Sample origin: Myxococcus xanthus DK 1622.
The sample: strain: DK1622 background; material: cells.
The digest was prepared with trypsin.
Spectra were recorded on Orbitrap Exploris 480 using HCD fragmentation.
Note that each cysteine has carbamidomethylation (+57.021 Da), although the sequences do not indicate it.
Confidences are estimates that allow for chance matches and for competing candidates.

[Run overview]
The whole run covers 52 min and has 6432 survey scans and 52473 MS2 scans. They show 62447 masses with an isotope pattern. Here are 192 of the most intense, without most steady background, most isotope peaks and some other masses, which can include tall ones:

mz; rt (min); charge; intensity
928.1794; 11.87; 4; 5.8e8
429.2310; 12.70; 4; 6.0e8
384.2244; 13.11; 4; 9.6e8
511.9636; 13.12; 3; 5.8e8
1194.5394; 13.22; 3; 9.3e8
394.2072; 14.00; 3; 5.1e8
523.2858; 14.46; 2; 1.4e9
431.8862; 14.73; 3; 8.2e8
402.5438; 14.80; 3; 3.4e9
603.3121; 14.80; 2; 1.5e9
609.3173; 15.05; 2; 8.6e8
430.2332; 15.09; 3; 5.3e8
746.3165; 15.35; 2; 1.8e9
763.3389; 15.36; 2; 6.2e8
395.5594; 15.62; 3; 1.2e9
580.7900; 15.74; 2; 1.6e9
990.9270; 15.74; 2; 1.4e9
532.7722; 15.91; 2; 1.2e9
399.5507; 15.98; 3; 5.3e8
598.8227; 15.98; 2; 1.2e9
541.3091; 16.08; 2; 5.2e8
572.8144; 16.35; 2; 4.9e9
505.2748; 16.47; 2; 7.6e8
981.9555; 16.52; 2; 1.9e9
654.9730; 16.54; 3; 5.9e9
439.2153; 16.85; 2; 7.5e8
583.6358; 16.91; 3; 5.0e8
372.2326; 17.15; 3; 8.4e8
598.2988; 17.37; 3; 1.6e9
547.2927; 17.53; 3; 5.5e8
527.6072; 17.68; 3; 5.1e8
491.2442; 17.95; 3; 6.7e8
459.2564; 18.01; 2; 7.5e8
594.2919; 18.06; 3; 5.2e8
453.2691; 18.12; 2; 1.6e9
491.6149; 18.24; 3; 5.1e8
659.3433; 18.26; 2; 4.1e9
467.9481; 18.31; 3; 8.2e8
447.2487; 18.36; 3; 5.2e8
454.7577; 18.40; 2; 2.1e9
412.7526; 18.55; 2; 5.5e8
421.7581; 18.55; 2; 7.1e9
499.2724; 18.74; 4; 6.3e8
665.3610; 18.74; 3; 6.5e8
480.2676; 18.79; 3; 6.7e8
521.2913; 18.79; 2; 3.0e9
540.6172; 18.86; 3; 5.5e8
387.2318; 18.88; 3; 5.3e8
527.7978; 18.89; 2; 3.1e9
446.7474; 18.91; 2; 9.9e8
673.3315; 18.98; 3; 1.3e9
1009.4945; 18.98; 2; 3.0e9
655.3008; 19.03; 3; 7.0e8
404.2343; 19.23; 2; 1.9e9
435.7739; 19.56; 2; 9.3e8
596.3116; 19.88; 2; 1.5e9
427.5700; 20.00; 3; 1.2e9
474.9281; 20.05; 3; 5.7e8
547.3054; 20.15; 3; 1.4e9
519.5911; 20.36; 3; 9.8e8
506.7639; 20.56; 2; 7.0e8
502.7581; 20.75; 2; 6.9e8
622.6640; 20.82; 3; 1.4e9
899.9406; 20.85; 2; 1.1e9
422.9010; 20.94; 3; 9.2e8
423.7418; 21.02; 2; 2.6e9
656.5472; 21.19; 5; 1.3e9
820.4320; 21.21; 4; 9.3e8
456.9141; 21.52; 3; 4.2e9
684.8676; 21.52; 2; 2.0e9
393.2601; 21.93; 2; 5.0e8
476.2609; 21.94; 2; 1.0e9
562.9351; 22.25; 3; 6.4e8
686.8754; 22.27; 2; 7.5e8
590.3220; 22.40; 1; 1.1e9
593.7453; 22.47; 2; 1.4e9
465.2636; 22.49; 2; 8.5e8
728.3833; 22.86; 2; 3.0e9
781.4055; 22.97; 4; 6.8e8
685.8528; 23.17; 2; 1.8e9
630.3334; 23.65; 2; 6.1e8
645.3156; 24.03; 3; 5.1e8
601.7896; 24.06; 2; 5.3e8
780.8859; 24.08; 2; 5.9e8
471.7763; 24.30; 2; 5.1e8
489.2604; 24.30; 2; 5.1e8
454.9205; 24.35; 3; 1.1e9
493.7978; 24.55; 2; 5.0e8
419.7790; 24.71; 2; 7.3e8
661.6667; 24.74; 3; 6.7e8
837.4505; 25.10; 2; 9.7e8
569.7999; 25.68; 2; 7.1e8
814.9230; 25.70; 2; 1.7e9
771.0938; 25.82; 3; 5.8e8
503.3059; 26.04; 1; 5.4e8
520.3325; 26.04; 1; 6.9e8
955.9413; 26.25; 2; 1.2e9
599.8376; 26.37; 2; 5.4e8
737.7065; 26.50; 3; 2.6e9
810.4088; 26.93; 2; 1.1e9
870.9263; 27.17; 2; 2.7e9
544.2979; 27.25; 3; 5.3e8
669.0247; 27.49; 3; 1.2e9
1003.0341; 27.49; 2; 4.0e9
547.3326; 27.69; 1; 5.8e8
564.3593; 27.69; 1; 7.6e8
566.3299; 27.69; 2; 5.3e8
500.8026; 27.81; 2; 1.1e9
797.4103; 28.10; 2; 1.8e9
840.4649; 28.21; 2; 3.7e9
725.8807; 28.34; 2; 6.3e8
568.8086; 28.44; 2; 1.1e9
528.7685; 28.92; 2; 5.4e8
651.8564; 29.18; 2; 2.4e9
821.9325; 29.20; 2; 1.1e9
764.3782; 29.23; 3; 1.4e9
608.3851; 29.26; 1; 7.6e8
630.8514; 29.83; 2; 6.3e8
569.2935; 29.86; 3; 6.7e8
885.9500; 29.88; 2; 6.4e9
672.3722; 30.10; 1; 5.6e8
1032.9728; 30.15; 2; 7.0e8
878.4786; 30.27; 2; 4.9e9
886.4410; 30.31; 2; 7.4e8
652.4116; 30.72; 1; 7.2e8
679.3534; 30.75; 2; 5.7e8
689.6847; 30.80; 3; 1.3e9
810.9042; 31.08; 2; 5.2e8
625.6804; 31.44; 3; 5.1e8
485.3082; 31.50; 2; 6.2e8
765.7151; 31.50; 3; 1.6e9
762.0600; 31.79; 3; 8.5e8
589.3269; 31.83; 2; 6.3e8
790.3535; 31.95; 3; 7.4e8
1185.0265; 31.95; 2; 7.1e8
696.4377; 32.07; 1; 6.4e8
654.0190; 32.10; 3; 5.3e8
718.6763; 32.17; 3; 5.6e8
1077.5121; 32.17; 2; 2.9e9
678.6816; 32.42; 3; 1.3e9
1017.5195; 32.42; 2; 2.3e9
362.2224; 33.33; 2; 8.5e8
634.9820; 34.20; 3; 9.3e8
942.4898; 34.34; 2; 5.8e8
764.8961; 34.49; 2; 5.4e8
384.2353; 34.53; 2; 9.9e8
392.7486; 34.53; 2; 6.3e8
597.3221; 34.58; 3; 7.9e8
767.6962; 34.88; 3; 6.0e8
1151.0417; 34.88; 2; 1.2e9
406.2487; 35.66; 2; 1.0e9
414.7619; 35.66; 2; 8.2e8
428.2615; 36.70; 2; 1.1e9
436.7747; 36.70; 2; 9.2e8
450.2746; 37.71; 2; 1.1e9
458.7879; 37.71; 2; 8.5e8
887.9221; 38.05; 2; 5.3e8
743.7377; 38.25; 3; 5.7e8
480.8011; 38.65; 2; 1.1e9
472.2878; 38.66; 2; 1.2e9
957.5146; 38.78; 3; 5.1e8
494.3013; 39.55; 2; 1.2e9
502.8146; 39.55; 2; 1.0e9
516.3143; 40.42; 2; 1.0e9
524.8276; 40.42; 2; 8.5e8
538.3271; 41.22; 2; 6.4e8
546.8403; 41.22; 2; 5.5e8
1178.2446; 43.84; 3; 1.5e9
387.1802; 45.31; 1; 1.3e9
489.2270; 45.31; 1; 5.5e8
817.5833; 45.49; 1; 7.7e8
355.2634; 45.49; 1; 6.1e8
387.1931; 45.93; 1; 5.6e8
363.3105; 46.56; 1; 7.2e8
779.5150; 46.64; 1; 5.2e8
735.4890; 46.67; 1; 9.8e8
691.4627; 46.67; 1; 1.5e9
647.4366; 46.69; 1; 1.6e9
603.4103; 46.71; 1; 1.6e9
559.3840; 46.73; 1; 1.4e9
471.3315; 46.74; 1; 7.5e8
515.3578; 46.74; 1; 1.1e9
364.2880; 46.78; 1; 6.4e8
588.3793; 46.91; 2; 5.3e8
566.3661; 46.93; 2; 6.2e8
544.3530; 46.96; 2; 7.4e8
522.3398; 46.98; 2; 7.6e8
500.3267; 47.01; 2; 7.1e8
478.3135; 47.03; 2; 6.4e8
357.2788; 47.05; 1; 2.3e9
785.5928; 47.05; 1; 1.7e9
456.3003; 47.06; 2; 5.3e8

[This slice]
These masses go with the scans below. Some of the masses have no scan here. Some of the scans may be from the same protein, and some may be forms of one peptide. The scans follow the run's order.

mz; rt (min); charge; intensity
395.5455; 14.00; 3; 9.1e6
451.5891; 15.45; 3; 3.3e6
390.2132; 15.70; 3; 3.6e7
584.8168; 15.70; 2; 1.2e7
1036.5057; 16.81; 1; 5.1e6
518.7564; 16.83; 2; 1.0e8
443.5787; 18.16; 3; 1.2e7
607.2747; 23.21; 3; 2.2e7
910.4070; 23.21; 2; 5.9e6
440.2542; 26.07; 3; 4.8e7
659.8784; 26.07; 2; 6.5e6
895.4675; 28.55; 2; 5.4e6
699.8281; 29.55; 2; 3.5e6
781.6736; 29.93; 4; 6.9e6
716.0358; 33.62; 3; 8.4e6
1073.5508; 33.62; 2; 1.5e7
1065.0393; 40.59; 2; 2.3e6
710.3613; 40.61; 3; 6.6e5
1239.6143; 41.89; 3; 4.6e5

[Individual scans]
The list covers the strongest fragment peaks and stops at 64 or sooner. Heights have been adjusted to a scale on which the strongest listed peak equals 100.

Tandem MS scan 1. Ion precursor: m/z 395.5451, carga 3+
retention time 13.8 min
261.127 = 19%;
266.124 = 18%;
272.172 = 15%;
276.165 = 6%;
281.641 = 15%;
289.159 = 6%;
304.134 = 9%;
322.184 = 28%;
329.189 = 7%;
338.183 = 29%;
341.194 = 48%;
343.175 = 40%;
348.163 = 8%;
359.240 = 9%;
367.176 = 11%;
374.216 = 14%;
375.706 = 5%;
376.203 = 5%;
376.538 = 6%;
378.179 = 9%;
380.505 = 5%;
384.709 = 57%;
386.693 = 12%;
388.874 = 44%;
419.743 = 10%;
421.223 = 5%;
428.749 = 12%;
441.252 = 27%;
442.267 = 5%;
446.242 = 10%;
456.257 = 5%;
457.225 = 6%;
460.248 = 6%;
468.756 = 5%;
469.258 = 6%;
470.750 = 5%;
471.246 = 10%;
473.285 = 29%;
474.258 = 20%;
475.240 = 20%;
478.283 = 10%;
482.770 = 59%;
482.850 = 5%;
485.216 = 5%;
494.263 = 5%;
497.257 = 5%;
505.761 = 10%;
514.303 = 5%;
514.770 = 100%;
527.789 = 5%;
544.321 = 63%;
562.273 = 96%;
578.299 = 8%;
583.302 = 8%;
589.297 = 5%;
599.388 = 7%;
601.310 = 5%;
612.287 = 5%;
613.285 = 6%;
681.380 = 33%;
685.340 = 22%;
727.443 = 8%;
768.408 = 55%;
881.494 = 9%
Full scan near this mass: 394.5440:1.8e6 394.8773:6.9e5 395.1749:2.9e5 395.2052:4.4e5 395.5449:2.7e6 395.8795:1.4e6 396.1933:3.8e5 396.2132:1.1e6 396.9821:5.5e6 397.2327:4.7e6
Identified fragments:
359.24 → y3
473.29 → y4
544.32 → y5
681.38 → y6
341.19 → y6²⁺
768.41 → y7
384.71 → y7²⁺
881.49 → y8
441.25 → y8²⁺
514.77 → y9²⁺
376.54 → y10³⁺
304.13 → b3
505.76 → b10²⁺
456.26 → y4-NH3
375.71 → y7-H2O²⁺
482.77 → y9-CH4SO²⁺
261.13 → internal-M[Oxidation]L
338.18 → internal-LSH
485.22 → internal-M[Oxidation]LSH
Candidate peptides:
1. GVM[Oxidation]LSHANIAR | firm
Source protein: Long-chain-fatty-acid--CoA ligase (MXAN_2536, Q1D9B8)

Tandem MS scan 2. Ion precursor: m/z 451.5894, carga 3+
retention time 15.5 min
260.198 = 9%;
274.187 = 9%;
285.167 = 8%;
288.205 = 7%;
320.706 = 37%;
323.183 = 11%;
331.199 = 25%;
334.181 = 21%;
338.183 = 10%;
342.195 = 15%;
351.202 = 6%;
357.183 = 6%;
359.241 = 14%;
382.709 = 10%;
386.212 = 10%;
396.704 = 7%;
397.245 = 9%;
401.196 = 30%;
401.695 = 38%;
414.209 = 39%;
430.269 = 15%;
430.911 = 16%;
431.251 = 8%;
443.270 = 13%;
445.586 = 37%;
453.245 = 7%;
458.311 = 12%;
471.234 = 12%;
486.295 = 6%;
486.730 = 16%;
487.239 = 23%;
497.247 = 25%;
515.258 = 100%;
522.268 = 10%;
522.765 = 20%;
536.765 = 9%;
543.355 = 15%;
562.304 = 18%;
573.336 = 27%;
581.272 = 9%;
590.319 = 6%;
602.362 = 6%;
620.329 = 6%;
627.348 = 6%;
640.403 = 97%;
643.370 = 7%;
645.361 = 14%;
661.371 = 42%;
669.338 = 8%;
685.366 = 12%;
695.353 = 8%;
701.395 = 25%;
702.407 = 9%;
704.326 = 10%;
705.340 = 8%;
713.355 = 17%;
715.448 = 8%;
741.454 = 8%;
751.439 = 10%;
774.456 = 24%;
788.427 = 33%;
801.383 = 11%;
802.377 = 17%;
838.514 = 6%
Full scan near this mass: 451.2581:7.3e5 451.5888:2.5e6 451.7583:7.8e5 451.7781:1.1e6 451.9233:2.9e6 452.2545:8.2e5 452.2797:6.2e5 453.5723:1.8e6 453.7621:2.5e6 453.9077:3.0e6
Identified fragments:
331.20 → y3
430.27 → y4
543.36 → y5
640.40 → y6
320.71 → y6²⁺
741.45 → y7
838.51 → y8
285.17 → b3
414.21 → b4
515.26 → b5
713.36 → b7
357.18 → b7²⁺
590.32 → y12-NH3²⁺
497.25 → b5-H2O
695.35 → b7-H2O
396.70 → b8-H2O²⁺
453.25 → b9-H2O²⁺
685.37 → a7
445.59 → p-H2O³⁺
397.25 → internal-PLVS
Candidate peptides:
1. RGAETPTPLVSPK | firm
Source protein: Long-chain-fatty-acid--CoA ligase (MXAN_2536, Q1D9B8)

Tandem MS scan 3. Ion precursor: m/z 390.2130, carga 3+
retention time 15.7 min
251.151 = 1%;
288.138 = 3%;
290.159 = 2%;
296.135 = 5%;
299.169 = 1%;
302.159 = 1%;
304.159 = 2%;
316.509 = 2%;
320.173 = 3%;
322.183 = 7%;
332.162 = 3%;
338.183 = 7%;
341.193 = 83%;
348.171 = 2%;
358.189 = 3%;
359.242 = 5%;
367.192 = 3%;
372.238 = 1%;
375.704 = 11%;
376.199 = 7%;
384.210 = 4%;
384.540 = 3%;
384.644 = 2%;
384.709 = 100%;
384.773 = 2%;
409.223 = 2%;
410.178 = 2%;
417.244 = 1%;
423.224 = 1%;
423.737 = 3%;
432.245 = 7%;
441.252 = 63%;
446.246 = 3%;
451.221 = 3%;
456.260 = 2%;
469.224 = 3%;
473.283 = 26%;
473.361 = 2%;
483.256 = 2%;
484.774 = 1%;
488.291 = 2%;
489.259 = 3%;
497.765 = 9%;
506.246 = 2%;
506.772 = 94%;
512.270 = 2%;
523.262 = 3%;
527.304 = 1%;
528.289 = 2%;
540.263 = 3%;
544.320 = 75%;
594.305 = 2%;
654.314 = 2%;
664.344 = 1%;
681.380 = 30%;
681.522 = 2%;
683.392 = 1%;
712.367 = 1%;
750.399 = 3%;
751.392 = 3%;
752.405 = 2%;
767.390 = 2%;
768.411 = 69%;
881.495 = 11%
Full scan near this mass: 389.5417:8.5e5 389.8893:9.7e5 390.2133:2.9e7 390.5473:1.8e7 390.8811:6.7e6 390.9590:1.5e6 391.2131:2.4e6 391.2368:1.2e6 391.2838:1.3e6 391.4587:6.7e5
Against scan 1, the neutral mass is about 16.00 Da lighter. Recurring here: that scan's y4, y5, y6, y6²⁺, y7, y7²⁺, y8 and y8²⁺. Shifted by that mass, divided by the ion's charge: that scan's b3 to 288.14, b10²⁺ to 497.77, y9²⁺ to 506.77.
Identified fragments:
359.24 → y3
473.28 → y4
544.32 → y5
681.38 → y6
341.19 → y6²⁺
768.41 → y7
384.71 → y7²⁺
881.50 → y8
441.25 → y8²⁺
506.77 → y9²⁺
338.18 → y9³⁺
288.14 → b3
497.77 → b10²⁺
456.26 → y4-NH3
750.40 → y7-H2O
751.39 → y7-NH3
375.70 → y7-H2O²⁺
376.20 → y7-NH3²⁺
432.25 → y8-H2O²⁺
384.21 → p-H2O³⁺
384.54 → p-NH3³⁺
296.14 → internal-SHA
299.17 → internal-ANI
332.16 → internal-MLS
410.18 → internal-SHAN
469.22 → internal-MLSH
Candidate peptides:
1. GVMLSHANIAR | firm
Source protein: Long-chain-fatty-acid--CoA ligase (MXAN_2536, Q1D9B8)

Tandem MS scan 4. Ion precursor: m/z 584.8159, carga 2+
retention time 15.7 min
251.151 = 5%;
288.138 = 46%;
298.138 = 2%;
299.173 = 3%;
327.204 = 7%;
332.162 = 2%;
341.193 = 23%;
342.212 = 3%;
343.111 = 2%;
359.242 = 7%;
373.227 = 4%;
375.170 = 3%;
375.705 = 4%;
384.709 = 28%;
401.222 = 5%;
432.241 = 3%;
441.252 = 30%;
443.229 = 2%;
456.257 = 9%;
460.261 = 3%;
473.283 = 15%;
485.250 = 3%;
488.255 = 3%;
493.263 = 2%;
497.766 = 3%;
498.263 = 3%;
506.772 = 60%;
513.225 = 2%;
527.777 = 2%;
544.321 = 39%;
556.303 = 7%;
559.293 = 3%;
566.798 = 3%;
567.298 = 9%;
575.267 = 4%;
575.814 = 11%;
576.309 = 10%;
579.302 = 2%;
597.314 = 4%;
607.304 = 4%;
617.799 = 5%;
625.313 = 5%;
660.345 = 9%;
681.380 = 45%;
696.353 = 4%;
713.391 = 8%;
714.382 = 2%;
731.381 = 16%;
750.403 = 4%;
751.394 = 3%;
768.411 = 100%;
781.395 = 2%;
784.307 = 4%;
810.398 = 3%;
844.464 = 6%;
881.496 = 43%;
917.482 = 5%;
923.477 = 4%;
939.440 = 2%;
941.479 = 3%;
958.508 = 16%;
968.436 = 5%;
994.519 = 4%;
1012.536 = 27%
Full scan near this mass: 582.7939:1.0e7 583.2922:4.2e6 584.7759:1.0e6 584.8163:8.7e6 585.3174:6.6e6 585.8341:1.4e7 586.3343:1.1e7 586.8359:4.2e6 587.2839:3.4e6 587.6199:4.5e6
Same neutral mass as scan 3, at another charge and at about the same time. The peaks in common include scan 3's y5, y6, y6²⁺, y7, y7²⁺, y8, y8²⁺ and y9²⁺.
Identified fragments:
359.24 → y3
473.28 → y4
544.32 → y5
681.38 → y6
341.19 → y6²⁺
768.41 → y7
384.71 → y7²⁺
881.50 → y8
441.25 → y8²⁺
1012.54 → y9
506.77 → y9²⁺
556.30 → y10²⁺
288.14 → b3
401.22 → b4
488.26 → b5
625.31 → b6
696.35 → b7
810.40 → b8
923.48 → b9
994.52 → b10
497.77 → b10²⁺
342.21 → y3-NH3
456.26 → y4-NH3
750.40 → y7-H2O
375.71 → y7-H2O²⁺
498.26 → y9-NH3²⁺
607.30 → b6-H2O
373.23 → a4
460.26 → a5
575.81 → p-H2O²⁺
576.31 → p-NH3²⁺
299.17 → internal-ANI
332.16 → internal-MLS
Candidate peptides:
1. GVMLSHANIAR | firm
Source protein: Long-chain-fatty-acid--CoA ligase (MXAN_2536, Q1D9B8)

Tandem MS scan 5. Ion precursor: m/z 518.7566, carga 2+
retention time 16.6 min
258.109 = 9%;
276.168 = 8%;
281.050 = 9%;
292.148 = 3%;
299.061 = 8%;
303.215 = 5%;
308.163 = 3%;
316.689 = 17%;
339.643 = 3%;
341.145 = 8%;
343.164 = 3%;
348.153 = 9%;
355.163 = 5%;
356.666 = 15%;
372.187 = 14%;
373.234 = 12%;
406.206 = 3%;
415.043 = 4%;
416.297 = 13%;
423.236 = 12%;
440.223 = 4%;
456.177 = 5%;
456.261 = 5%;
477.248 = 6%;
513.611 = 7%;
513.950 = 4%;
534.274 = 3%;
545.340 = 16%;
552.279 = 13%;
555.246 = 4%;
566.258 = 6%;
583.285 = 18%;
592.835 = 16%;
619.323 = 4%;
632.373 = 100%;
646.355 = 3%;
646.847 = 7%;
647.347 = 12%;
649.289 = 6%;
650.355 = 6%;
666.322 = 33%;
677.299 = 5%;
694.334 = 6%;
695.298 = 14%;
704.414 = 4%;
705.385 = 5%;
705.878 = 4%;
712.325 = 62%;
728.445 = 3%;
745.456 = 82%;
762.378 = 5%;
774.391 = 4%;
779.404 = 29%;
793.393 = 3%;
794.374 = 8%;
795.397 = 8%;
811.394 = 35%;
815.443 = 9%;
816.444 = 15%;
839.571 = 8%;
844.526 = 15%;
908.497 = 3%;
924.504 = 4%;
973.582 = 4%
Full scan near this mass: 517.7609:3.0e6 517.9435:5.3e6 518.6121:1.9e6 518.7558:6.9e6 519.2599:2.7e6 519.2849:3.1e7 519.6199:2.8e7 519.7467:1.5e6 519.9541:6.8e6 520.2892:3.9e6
Identified fragments:
276.17 → y2
423.24 → y3
552.28 → y4
666.32 → y5
779.40 → y6
258.11 → b2
406.21 → y3-NH3
649.29 → y5-NH3
762.38 → y6-NH3
Candidate peptides:
1. EQLNEFTR | firm
Source protein: Long-chain-fatty-acid--CoA ligase (MXAN_2536, Q1D9B8)
Probable second peptide in the scan: KQDPNEVISEIKR, charge 3, m/z 519.29; its peaks: y2 303.22, b3 372.19, y3 416.30, y4 545.34, b5 583.29, y5 632.37, b6 712.33, y6 745.46, b7 811.39, y7 844.53

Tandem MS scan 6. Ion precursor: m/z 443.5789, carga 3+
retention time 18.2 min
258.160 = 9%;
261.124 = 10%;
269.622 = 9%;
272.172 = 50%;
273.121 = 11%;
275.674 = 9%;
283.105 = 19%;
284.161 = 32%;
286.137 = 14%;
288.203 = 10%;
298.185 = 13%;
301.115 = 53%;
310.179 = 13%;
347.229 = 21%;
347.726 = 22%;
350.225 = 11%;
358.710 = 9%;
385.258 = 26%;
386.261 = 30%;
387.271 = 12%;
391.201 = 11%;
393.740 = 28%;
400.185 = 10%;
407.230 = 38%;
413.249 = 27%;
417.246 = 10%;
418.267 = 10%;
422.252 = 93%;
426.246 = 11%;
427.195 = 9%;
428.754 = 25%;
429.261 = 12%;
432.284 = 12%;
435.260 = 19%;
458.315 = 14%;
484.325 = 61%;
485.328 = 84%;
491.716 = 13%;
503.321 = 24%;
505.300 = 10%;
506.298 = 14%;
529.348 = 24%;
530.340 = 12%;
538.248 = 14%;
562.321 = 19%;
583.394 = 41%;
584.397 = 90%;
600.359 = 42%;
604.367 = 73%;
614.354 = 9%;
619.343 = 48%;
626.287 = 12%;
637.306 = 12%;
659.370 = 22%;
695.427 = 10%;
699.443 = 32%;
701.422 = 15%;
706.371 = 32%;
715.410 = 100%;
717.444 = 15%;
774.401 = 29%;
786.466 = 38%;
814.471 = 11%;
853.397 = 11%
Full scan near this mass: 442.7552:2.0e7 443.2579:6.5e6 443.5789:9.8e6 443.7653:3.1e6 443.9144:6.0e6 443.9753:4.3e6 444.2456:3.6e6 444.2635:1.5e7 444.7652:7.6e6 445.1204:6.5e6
Identified fragments:
347.23 → y3
418.27 → y4
505.30 → y5
562.32 → y6
619.34 → y7
310.18 → y7²⁺
706.37 → y8
Candidate peptides:
1. LKYAFSGGSAISK | good
Source protein: Long-chain-fatty-acid--CoA ligase (MXAN_2536, Q1D9B8)

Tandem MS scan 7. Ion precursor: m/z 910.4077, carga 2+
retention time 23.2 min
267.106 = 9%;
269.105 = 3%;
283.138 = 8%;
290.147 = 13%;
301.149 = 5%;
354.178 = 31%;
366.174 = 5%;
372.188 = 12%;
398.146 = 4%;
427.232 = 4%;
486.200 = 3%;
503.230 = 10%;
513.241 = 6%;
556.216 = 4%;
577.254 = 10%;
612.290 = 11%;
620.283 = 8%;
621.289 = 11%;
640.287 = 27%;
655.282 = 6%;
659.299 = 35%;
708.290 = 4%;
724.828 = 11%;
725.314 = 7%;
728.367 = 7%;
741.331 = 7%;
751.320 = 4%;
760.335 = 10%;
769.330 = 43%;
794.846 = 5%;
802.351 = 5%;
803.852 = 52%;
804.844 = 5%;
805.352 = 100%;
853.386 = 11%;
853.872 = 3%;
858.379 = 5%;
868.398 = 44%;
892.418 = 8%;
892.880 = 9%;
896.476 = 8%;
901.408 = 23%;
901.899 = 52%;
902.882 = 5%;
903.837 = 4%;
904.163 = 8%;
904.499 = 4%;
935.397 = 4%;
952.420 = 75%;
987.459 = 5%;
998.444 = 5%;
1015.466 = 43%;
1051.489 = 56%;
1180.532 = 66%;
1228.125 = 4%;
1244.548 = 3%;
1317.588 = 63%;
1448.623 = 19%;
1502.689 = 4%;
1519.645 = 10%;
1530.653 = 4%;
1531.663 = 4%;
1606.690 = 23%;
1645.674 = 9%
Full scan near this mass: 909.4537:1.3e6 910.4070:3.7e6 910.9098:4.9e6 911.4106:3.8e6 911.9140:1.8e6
Identified fragments:
290.15 → y2
577.25 → y5
708.29 → y6
805.35 → y7
952.42 → y8
1051.49 → y9
1180.53 → y10
1317.59 → y11
659.30 → y11²⁺
1448.62 → y12
724.83 → y12²⁺
760.34 → y13²⁺
1606.69 → y14
803.85 → y14²⁺
853.39 → y15²⁺
301.15 → b3
372.19 → b4
503.23 → b5
640.29 → b6
769.33 → b7
868.40 → b8
1015.47 → b9
1530.65 → b14
935.40 → y8-NH3
794.85 → y14-H2O²⁺
283.14 → b3-H2O
354.18 → b4-H2O
486.20 → b5-NH3
751.32 → b7-H2O
998.44 → b9-NH3
612.29 → a6
741.33 → a7
901.41 → p-H2O²⁺
901.90 → p-NH3²⁺
267.11 → internal-HE
269.11 → internal-MH
366.17 → internal-HEV
1531.66 → b14 iso1
Candidate peptides:
1. NVSAMHEVFPMGTEDR | firm
Source protein: Long-chain-fatty-acid--CoA ligase (MXAN_2536, Q1D9B8)

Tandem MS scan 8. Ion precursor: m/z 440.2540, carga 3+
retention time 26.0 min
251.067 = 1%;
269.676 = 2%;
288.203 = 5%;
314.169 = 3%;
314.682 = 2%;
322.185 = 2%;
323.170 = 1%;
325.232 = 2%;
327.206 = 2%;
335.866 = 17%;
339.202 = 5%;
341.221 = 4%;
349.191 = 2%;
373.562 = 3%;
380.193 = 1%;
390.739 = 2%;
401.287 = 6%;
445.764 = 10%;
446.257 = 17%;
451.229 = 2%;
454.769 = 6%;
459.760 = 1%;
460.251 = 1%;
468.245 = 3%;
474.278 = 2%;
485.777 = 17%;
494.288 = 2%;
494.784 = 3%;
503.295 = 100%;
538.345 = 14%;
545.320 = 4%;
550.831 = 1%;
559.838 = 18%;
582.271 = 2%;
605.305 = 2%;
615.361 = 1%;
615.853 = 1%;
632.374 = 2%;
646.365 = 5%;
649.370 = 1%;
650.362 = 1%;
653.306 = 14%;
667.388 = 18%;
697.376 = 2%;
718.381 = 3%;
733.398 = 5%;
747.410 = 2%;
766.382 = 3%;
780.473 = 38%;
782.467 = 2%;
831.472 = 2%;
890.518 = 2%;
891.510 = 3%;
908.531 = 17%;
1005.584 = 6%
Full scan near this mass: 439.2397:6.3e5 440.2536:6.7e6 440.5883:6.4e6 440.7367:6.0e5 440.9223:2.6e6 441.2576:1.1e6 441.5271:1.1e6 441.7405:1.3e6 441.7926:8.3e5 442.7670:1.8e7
Identified fragments:
288.20 → y2
401.29 → y3
538.35 → y4
269.68 → y4²⁺
667.39 → y5
780.47 → y6
390.74 → y6²⁺
908.53 → y7
454.77 → y7²⁺
1005.58 → y8
503.30 → y8²⁺
335.87 → y8³⁺
559.84 → y9²⁺
373.56 → y9³⁺
314.17 → b3
650.36 → y5-NH3
890.52 → y7-H2O
891.51 → y7-NH3
445.76 → y7-H2O²⁺
446.26 → y7-NH3²⁺
494.29 → y8-H2O²⁺
494.78 → y8-NH3²⁺
550.83 → y9-H2O²⁺
339.20 → internal-LPQ
380.19 → internal-LEH
468.25 → internal-ELPQ
605.31 → internal-PQLEH
Candidate peptides:
1. AELPQLEHIIR | firm
Source protein: Long-chain-fatty-acid--CoA ligase (MXAN_2536, Q1D9B8)

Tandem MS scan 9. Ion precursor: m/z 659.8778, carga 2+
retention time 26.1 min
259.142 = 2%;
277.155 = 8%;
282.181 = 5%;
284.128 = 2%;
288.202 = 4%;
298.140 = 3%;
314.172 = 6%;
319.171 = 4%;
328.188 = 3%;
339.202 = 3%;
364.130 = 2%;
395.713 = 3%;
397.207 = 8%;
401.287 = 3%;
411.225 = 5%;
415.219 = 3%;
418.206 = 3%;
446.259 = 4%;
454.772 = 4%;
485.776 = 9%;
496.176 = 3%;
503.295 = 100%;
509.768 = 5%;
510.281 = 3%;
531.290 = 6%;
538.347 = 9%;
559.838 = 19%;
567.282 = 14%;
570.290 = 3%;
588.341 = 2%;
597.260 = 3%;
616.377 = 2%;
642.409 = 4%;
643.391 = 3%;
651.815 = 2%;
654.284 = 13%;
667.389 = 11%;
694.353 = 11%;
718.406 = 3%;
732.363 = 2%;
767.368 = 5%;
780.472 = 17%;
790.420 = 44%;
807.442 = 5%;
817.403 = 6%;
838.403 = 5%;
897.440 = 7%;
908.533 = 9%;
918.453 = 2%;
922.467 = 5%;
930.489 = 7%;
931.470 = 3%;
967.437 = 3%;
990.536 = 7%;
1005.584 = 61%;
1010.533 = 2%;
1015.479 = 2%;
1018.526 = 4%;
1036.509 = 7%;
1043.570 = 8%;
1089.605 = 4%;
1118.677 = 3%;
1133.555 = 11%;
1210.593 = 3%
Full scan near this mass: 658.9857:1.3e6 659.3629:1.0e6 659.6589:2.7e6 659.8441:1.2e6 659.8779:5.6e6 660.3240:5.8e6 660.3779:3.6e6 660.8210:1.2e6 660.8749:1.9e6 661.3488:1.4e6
The same neutral mass as scan 8, in a different charge state and at about the same time. Recurring here: scan 8's y4, y5, y6, y7, y7²⁺, y8, y8²⁺ and y9²⁺.
Identified fragments:
288.20 → y2
401.29 → y3
538.35 → y4
667.39 → y5
780.47 → y6
908.53 → y7
454.77 → y7²⁺
1005.58 → y8
503.30 → y8²⁺
1118.68 → y9
559.84 → y9²⁺
314.17 → b3
411.23 → b4
446.26 → y7-NH3²⁺
339.20 → internal-LPQ
Candidate peptides:
1. AELPQLEHIIR | firm
Source protein: Long-chain-fatty-acid--CoA ligase (MXAN_2536, Q1D9B8)
Probable second peptide in the scan: AETGRDPGLLEAIGYDSGR, charge 3, m/z 659.66; its peaks: y3 319.17, y5 597.26, y6 654.28, y7 767.37, y8 838.40, b9 897.44, b10 1010.53

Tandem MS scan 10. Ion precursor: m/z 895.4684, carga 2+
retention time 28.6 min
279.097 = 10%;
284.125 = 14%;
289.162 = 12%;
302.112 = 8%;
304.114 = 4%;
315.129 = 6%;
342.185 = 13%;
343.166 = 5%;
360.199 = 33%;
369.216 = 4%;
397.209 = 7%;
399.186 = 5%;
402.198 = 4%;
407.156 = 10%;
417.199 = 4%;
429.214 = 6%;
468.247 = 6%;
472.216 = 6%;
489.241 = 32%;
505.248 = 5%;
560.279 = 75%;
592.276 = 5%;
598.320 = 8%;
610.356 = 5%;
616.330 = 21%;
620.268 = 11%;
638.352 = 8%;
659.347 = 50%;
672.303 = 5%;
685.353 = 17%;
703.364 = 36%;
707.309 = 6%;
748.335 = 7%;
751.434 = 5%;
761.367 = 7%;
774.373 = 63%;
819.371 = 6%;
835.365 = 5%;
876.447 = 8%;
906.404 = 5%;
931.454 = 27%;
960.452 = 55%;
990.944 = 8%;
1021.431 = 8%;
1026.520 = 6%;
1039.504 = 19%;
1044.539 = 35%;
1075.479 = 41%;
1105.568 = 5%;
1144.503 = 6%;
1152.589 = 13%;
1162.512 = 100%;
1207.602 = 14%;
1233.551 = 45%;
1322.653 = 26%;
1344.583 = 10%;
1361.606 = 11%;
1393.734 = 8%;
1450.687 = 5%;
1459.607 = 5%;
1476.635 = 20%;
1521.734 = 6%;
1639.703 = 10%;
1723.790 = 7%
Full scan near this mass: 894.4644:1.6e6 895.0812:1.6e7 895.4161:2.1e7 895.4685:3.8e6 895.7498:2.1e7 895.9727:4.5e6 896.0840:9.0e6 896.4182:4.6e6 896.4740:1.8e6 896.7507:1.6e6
Identified fragments:
876.45 → y9
1039.50 → y10
1152.59 → y11
1393.73 → y14
284.13 → b3
397.21 → b4
468.25 → b5
638.35 → b7
751.43 → b8
369.22 → a4
610.36 → a7
Candidate peptides:
1. PADLAGLIYTSGTTGQPK | fair
Source protein: Long-chain-fatty-acid--CoA ligase (MXAN_2536, Q1D9B8), if the peptide is right

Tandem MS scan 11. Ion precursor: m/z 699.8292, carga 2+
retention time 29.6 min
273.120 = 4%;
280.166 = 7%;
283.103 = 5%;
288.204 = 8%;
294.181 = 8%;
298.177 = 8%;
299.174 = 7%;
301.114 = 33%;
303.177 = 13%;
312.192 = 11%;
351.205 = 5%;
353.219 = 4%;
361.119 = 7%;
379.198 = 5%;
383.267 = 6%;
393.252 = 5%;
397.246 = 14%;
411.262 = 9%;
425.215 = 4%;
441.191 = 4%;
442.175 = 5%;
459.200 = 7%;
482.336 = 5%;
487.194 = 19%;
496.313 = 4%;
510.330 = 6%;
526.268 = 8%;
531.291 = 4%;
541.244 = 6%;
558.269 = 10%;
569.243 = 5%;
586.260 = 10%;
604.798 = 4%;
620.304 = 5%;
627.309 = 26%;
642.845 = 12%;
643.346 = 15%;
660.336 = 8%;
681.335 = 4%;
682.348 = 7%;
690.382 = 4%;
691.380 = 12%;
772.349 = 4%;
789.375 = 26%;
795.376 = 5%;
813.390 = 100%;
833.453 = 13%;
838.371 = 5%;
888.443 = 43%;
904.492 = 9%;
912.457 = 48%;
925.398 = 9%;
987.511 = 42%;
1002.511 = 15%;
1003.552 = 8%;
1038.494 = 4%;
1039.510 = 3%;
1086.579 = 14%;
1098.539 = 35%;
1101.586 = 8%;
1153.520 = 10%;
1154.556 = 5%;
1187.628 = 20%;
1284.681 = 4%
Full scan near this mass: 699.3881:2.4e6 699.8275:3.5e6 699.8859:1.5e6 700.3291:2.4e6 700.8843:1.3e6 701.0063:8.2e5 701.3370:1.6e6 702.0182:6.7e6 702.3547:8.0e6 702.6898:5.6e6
Identified fragments:
425.22 → y3
526.27 → y4
627.31 → y5
813.39 → y6
912.46 → y7
1098.54 → y8
301.11 → b3
487.19 → b4
586.26 → b5
772.35 → b6
795.38 → y6-H2O
604.80 → y9-H2O²⁺
283.10 → b3-H2O
273.12 → a3
459.20 → a4
558.27 → a5
Candidate peptides:
1. N[Deamidated]GQWVWTTYSR | good
Source protein: Long-chain-fatty-acid--CoA ligase (MXAN_2536, Q1D9B8)

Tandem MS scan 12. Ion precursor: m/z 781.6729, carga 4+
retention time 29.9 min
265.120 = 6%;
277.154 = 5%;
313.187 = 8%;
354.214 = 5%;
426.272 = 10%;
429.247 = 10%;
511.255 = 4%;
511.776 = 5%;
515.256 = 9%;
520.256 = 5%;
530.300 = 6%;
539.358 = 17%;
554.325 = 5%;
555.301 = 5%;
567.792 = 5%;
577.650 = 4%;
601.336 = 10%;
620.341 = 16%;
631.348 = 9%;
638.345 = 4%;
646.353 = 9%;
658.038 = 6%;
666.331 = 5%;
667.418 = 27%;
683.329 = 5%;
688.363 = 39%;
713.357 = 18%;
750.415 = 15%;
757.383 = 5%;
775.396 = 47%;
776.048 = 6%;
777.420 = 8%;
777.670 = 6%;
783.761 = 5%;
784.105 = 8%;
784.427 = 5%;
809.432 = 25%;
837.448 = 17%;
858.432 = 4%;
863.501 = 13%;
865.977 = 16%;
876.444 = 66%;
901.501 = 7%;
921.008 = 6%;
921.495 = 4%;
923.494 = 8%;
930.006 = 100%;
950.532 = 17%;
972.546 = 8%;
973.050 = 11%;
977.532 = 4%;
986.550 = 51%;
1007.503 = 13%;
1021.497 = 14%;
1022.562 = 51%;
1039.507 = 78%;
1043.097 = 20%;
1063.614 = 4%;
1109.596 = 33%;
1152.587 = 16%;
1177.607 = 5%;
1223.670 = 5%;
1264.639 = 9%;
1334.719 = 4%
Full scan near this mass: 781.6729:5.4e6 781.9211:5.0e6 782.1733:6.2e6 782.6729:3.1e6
Identified fragments:
429.25 → y4
530.30 → y5
631.35 → y6
688.36 → y7
775.40 → y8
876.44 → y9
1039.51 → y10
520.26 → y10²⁺
1152.59 → y11
515.26 → b5
713.36 → b7
923.49 → b9
1022.56 → b10
1109.60 → b11
555.30 → b11²⁺
809.43 → b16²⁺
865.98 → b17²⁺
577.65 → b17³⁺
901.50 → b18²⁺
601.34 → b18³⁺
930.01 → b19²⁺
620.34 → b19³⁺
986.55 → b20²⁺
658.04 → b20³⁺
1043.10 → b21²⁺
783.76 → b23³⁺
354.21 → y3-H2O
757.38 → y8-H2O
858.43 → y9-H2O
1021.50 → y10-H2O
511.26 → y10-H2O²⁺
567.79 → y11-H2O²⁺
921.01 → b19-H2O²⁺
921.50 → b19-NH3²⁺
977.53 → b20-H2O²⁺
777.42 → p-NH3⁴⁺
265.12 → internal-YT
277.15 → internal-IY
313.19 → internal-SPK
777.67 → p-NH3⁴⁺ iso1
Candidate peptides:
1. RGAETPTPLVSPKPADLAGLIYTSGTTGQPK | firm
Source protein: Long-chain-fatty-acid--CoA ligase (MXAN_2536, Q1D9B8)
Probable second peptide in the scan: GQLSGIMMVGLQGSGK, charge 2, m/z 781.90; its peaks: y7 646.35, y10 1007.50, y12 1177.61, y13 1264.64

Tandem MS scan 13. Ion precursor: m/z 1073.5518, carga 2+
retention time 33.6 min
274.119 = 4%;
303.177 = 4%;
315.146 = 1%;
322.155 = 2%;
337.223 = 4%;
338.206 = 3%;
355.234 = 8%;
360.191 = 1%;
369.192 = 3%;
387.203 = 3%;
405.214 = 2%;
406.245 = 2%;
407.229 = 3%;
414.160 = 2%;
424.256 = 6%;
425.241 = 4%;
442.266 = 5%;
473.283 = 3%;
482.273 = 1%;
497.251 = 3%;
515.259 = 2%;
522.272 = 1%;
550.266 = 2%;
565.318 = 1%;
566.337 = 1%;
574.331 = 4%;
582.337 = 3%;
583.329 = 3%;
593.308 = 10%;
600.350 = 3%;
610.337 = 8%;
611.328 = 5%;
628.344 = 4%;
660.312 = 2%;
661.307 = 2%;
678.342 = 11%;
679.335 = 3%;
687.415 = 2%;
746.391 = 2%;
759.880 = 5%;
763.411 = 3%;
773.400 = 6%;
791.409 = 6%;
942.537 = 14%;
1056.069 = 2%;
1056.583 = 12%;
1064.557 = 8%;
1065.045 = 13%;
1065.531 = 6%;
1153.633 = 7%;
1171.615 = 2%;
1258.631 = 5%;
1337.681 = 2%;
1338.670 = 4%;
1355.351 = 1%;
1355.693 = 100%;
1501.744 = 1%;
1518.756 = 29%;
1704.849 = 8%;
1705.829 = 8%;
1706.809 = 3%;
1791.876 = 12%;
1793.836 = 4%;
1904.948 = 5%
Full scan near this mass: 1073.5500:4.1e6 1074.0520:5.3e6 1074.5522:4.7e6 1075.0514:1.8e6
Identified fragments:
473.28 → y4
574.33 → y5
687.42 → y6
942.54 → y9
1056.58 → y10
1171.62 → y11
1258.63 → y12
1355.69 → y13
1518.76 → y14
759.88 → y14²⁺
1704.85 → y15
1791.88 → y16
1904.95 → y17
355.23 → b3
442.27 → b4
628.34 → b5
791.41 → b6
1337.68 → y13-H2O
1338.67 → y13-NH3
337.22 → b3-H2O
338.21 → b3-NH3
424.26 → b4-H2O
425.24 → b4-NH3
610.34 → b5-H2O
773.40 → b6-H2O
600.35 → a5
763.41 → a6
1065.05 → p-NH3²⁺
274.12 → internal-SW
369.19 → internal-LSW-H2O
387.20 → internal-LSW
414.16 → internal-PSDN
550.27 → internal-LSWY
Candidate peptides:
1. QILSWYPSDNPGTLTNLAR | firm
Source protein: fructose-bisphosphate aldolase (MXAN_3743, Q1D5Z8)

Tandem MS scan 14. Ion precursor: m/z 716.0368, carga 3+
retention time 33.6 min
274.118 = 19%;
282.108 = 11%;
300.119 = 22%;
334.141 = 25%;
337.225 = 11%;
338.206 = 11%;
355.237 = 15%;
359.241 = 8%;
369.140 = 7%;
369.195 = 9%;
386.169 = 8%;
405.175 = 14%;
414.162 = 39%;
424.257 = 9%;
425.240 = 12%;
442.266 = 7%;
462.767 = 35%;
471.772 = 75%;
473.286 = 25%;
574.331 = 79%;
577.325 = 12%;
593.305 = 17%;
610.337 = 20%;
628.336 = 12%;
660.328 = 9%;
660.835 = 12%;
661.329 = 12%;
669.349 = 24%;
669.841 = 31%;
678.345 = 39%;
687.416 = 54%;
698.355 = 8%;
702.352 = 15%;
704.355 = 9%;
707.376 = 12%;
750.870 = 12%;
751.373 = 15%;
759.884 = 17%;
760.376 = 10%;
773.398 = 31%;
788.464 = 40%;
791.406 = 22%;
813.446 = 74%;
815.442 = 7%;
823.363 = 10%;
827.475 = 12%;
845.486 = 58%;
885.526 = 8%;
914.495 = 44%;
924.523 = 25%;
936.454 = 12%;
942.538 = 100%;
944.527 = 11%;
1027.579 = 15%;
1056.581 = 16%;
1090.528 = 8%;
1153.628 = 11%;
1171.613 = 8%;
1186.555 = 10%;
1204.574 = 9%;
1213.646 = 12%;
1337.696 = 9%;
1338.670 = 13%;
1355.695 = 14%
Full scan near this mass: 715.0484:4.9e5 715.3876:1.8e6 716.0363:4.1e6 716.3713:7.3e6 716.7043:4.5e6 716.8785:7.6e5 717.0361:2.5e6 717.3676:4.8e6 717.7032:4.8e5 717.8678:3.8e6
Same neutral mass as scan 13, at another charge and at about the same time. The peaks in common include scan 13's y4, y5, y6, y9, y10, y11, y13 and y14²⁺.
Identified fragments:
359.24 → y3
473.29 → y4
574.33 → y5
687.42 → y6
788.46 → y7
845.49 → y8
942.54 → y9
471.77 → y9²⁺
1056.58 → y10
1171.61 → y11
1355.70 → y13
678.35 → y13²⁺
759.88 → y14²⁺
355.24 → b3
442.27 → b4
791.41 → b6
1090.53 → b9
1204.57 → b10
827.48 → y8-H2O
924.52 → y9-H2O
462.77 → y9-H2O²⁺
1337.70 → y13-H2O
1338.67 → y13-NH3
669.35 → y13-H2O²⁺
669.84 → y13-NH3²⁺
750.87 → y14-H2O²⁺
751.37 → y14-NH3²⁺
337.23 → b3-H2O
338.21 → b3-NH3
424.26 → b4-H2O
425.24 → b4-NH3
610.34 → b5-H2O
773.40 → b6-H2O
1186.56 → b10-H2O
274.12 → internal-SW
282.11 → internal-PSD-H2O
300.12 → internal-PSD
414.16 → internal-PSDN
Candidate peptides:
1. QILSWYPSDNPGTLTNLAR | firm
Source protein: fructose-bisphosphate aldolase (MXAN_3743, Q1D5Z8)

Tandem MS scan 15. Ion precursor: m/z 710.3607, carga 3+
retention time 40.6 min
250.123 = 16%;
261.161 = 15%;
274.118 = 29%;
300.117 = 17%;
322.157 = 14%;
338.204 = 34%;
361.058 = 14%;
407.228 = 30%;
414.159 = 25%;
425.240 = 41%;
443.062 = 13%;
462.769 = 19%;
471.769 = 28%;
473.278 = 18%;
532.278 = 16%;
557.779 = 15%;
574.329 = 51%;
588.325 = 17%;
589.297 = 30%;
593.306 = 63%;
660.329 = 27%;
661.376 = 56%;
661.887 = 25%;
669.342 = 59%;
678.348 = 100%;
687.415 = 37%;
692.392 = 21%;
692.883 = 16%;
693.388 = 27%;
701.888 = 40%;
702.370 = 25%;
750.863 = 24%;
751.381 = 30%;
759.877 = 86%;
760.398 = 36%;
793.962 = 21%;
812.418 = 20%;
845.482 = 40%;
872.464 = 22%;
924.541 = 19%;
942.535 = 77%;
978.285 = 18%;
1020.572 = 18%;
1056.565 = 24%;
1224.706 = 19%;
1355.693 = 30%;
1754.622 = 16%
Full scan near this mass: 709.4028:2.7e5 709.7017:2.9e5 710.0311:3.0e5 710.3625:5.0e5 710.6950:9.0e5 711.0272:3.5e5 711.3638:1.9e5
Against scan 14, this peptide measures about 17.03 Da lighter. Shared peaks include that scan's y6, y8, y9, y9²⁺, y10, y13, y13²⁺ and y14²⁺. Moved by the same mass: that scan's b3 to 338.20, b4 to 425.24.
Identified fragments:
473.28 → y4
574.33 → y5
687.42 → y6
845.48 → y8
942.54 → y9
471.77 → y9²⁺
1056.57 → y10
1355.69 → y13
678.35 → y13²⁺
759.88 → y14²⁺
338.20 → b3
425.24 → b4
924.54 → y9-H2O
462.77 → y9-H2O²⁺
669.34 → y13-H2O²⁺
750.86 → y14-H2O²⁺
407.23 → b4-H2O
593.31 → b5-H2O
274.12 → internal-SW
300.12 → internal-PSD
414.16 → internal-PSDN
Candidate peptides:
1. [Gln->pyro-Glu]-QILSWYPSDNPGTLTNLAR | firm
Source protein: fructose-bisphosphate aldolase (MXAN_3743, Q1D5Z8)

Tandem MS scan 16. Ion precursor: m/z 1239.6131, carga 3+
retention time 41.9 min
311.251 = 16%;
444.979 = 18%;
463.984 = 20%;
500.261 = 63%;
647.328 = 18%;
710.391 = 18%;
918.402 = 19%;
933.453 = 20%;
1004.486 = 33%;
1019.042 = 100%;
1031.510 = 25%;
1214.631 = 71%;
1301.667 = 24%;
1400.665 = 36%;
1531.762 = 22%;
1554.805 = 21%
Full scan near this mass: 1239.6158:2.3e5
Identified fragments:
500.26 → y4
647.33 → y5
933.45 → y8
1004.49 → y9
1214.63 → y11
1301.67 → y12
1531.76 → y14
1031.51 → b9
Candidate peptides:
1. EVAEFIDNLGITVYEGYGLTETSPIATANFPNNR picked at isotope +1 | good
Source protein: Long-chain-fatty-acid--CoA ligase (MXAN_2536, Q1D9B8)

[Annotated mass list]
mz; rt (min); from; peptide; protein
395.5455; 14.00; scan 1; GVM[Oxidation]LSHANIAR; Long-chain-fatty-acid--CoA ligase (Q1D9B8)
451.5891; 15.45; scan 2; RGAETPTPLVSPK; Long-chain-fatty-acid--CoA ligase (Q1D9B8)
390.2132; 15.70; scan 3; GVMLSHANIAR; Long-chain-fatty-acid--CoA ligase (Q1D9B8)
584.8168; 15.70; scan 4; GVMLSHANIAR; Long-chain-fatty-acid--CoA ligase (Q1D9B8)
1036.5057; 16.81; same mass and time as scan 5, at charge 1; EQLNEFTR; Long-chain-fatty-acid--CoA ligase (Q1D9B8)
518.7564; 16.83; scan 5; EQLNEFTR; Long-chain-fatty-acid--CoA ligase (Q1D9B8)
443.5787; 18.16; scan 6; LKYAFSGGSAISK; Long-chain-fatty-acid--CoA ligase (Q1D9B8)
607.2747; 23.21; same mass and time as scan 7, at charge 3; NVSAMHEVFPMGTEDR; Long-chain-fatty-acid--CoA ligase (Q1D9B8)
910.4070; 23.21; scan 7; NVSAMHEVFPMGTEDR; Long-chain-fatty-acid--CoA ligase (Q1D9B8)
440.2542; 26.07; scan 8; AELPQLEHIIR; Long-chain-fatty-acid--CoA ligase (Q1D9B8)
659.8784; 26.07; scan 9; AELPQLEHIIR; Long-chain-fatty-acid--CoA ligase (Q1D9B8)
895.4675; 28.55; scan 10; PADLAGLIYTSGTTGQPK (uncertain); Long-chain-fatty-acid--CoA ligase (Q1D9B8), if the peptide is right
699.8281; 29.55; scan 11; N[Deamidated]GQWVWTTYSR; Long-chain-fatty-acid--CoA ligase (Q1D9B8)
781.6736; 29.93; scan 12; RGAETPTPLVSPKPADLAGLIYTSGTTGQPK; Long-chain-fatty-acid--CoA ligase (Q1D9B8)
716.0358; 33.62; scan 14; QILSWYPSDNPGTLTNLAR; fructose-bisphosphate aldolase (Q1D5Z8)
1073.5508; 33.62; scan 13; QILSWYPSDNPGTLTNLAR; fructose-bisphosphate aldolase (Q1D5Z8)
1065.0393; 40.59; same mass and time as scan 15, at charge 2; [Gln->pyro-Glu]-QILSWYPSDNPGTLTNLAR; fructose-bisphosphate aldolase (Q1D5Z8)
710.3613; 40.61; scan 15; [Gln->pyro-Glu]-QILSWYPSDNPGTLTNLAR; fructose-bisphosphate aldolase (Q1D5Z8)
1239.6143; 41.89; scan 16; EVAEFIDNLGITVYEGYGLTETSPIATANFPNNR picked at isotope +1; Long-chain-fatty-acid--CoA ligase (Q1D9B8)

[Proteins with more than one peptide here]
- Scans 1, 2, 3, 4, 5, 6, 7, 8, 9, 11, 12 and 16: 9 peptides of Long-chain-fatty-acid--CoA ligase (MXAN_2536, Q1D9B8). These scans cover residues 31-41, 128-138, 155-212, 335-381 and 538-545 of its 604 residues. Scan 10 may belong here too.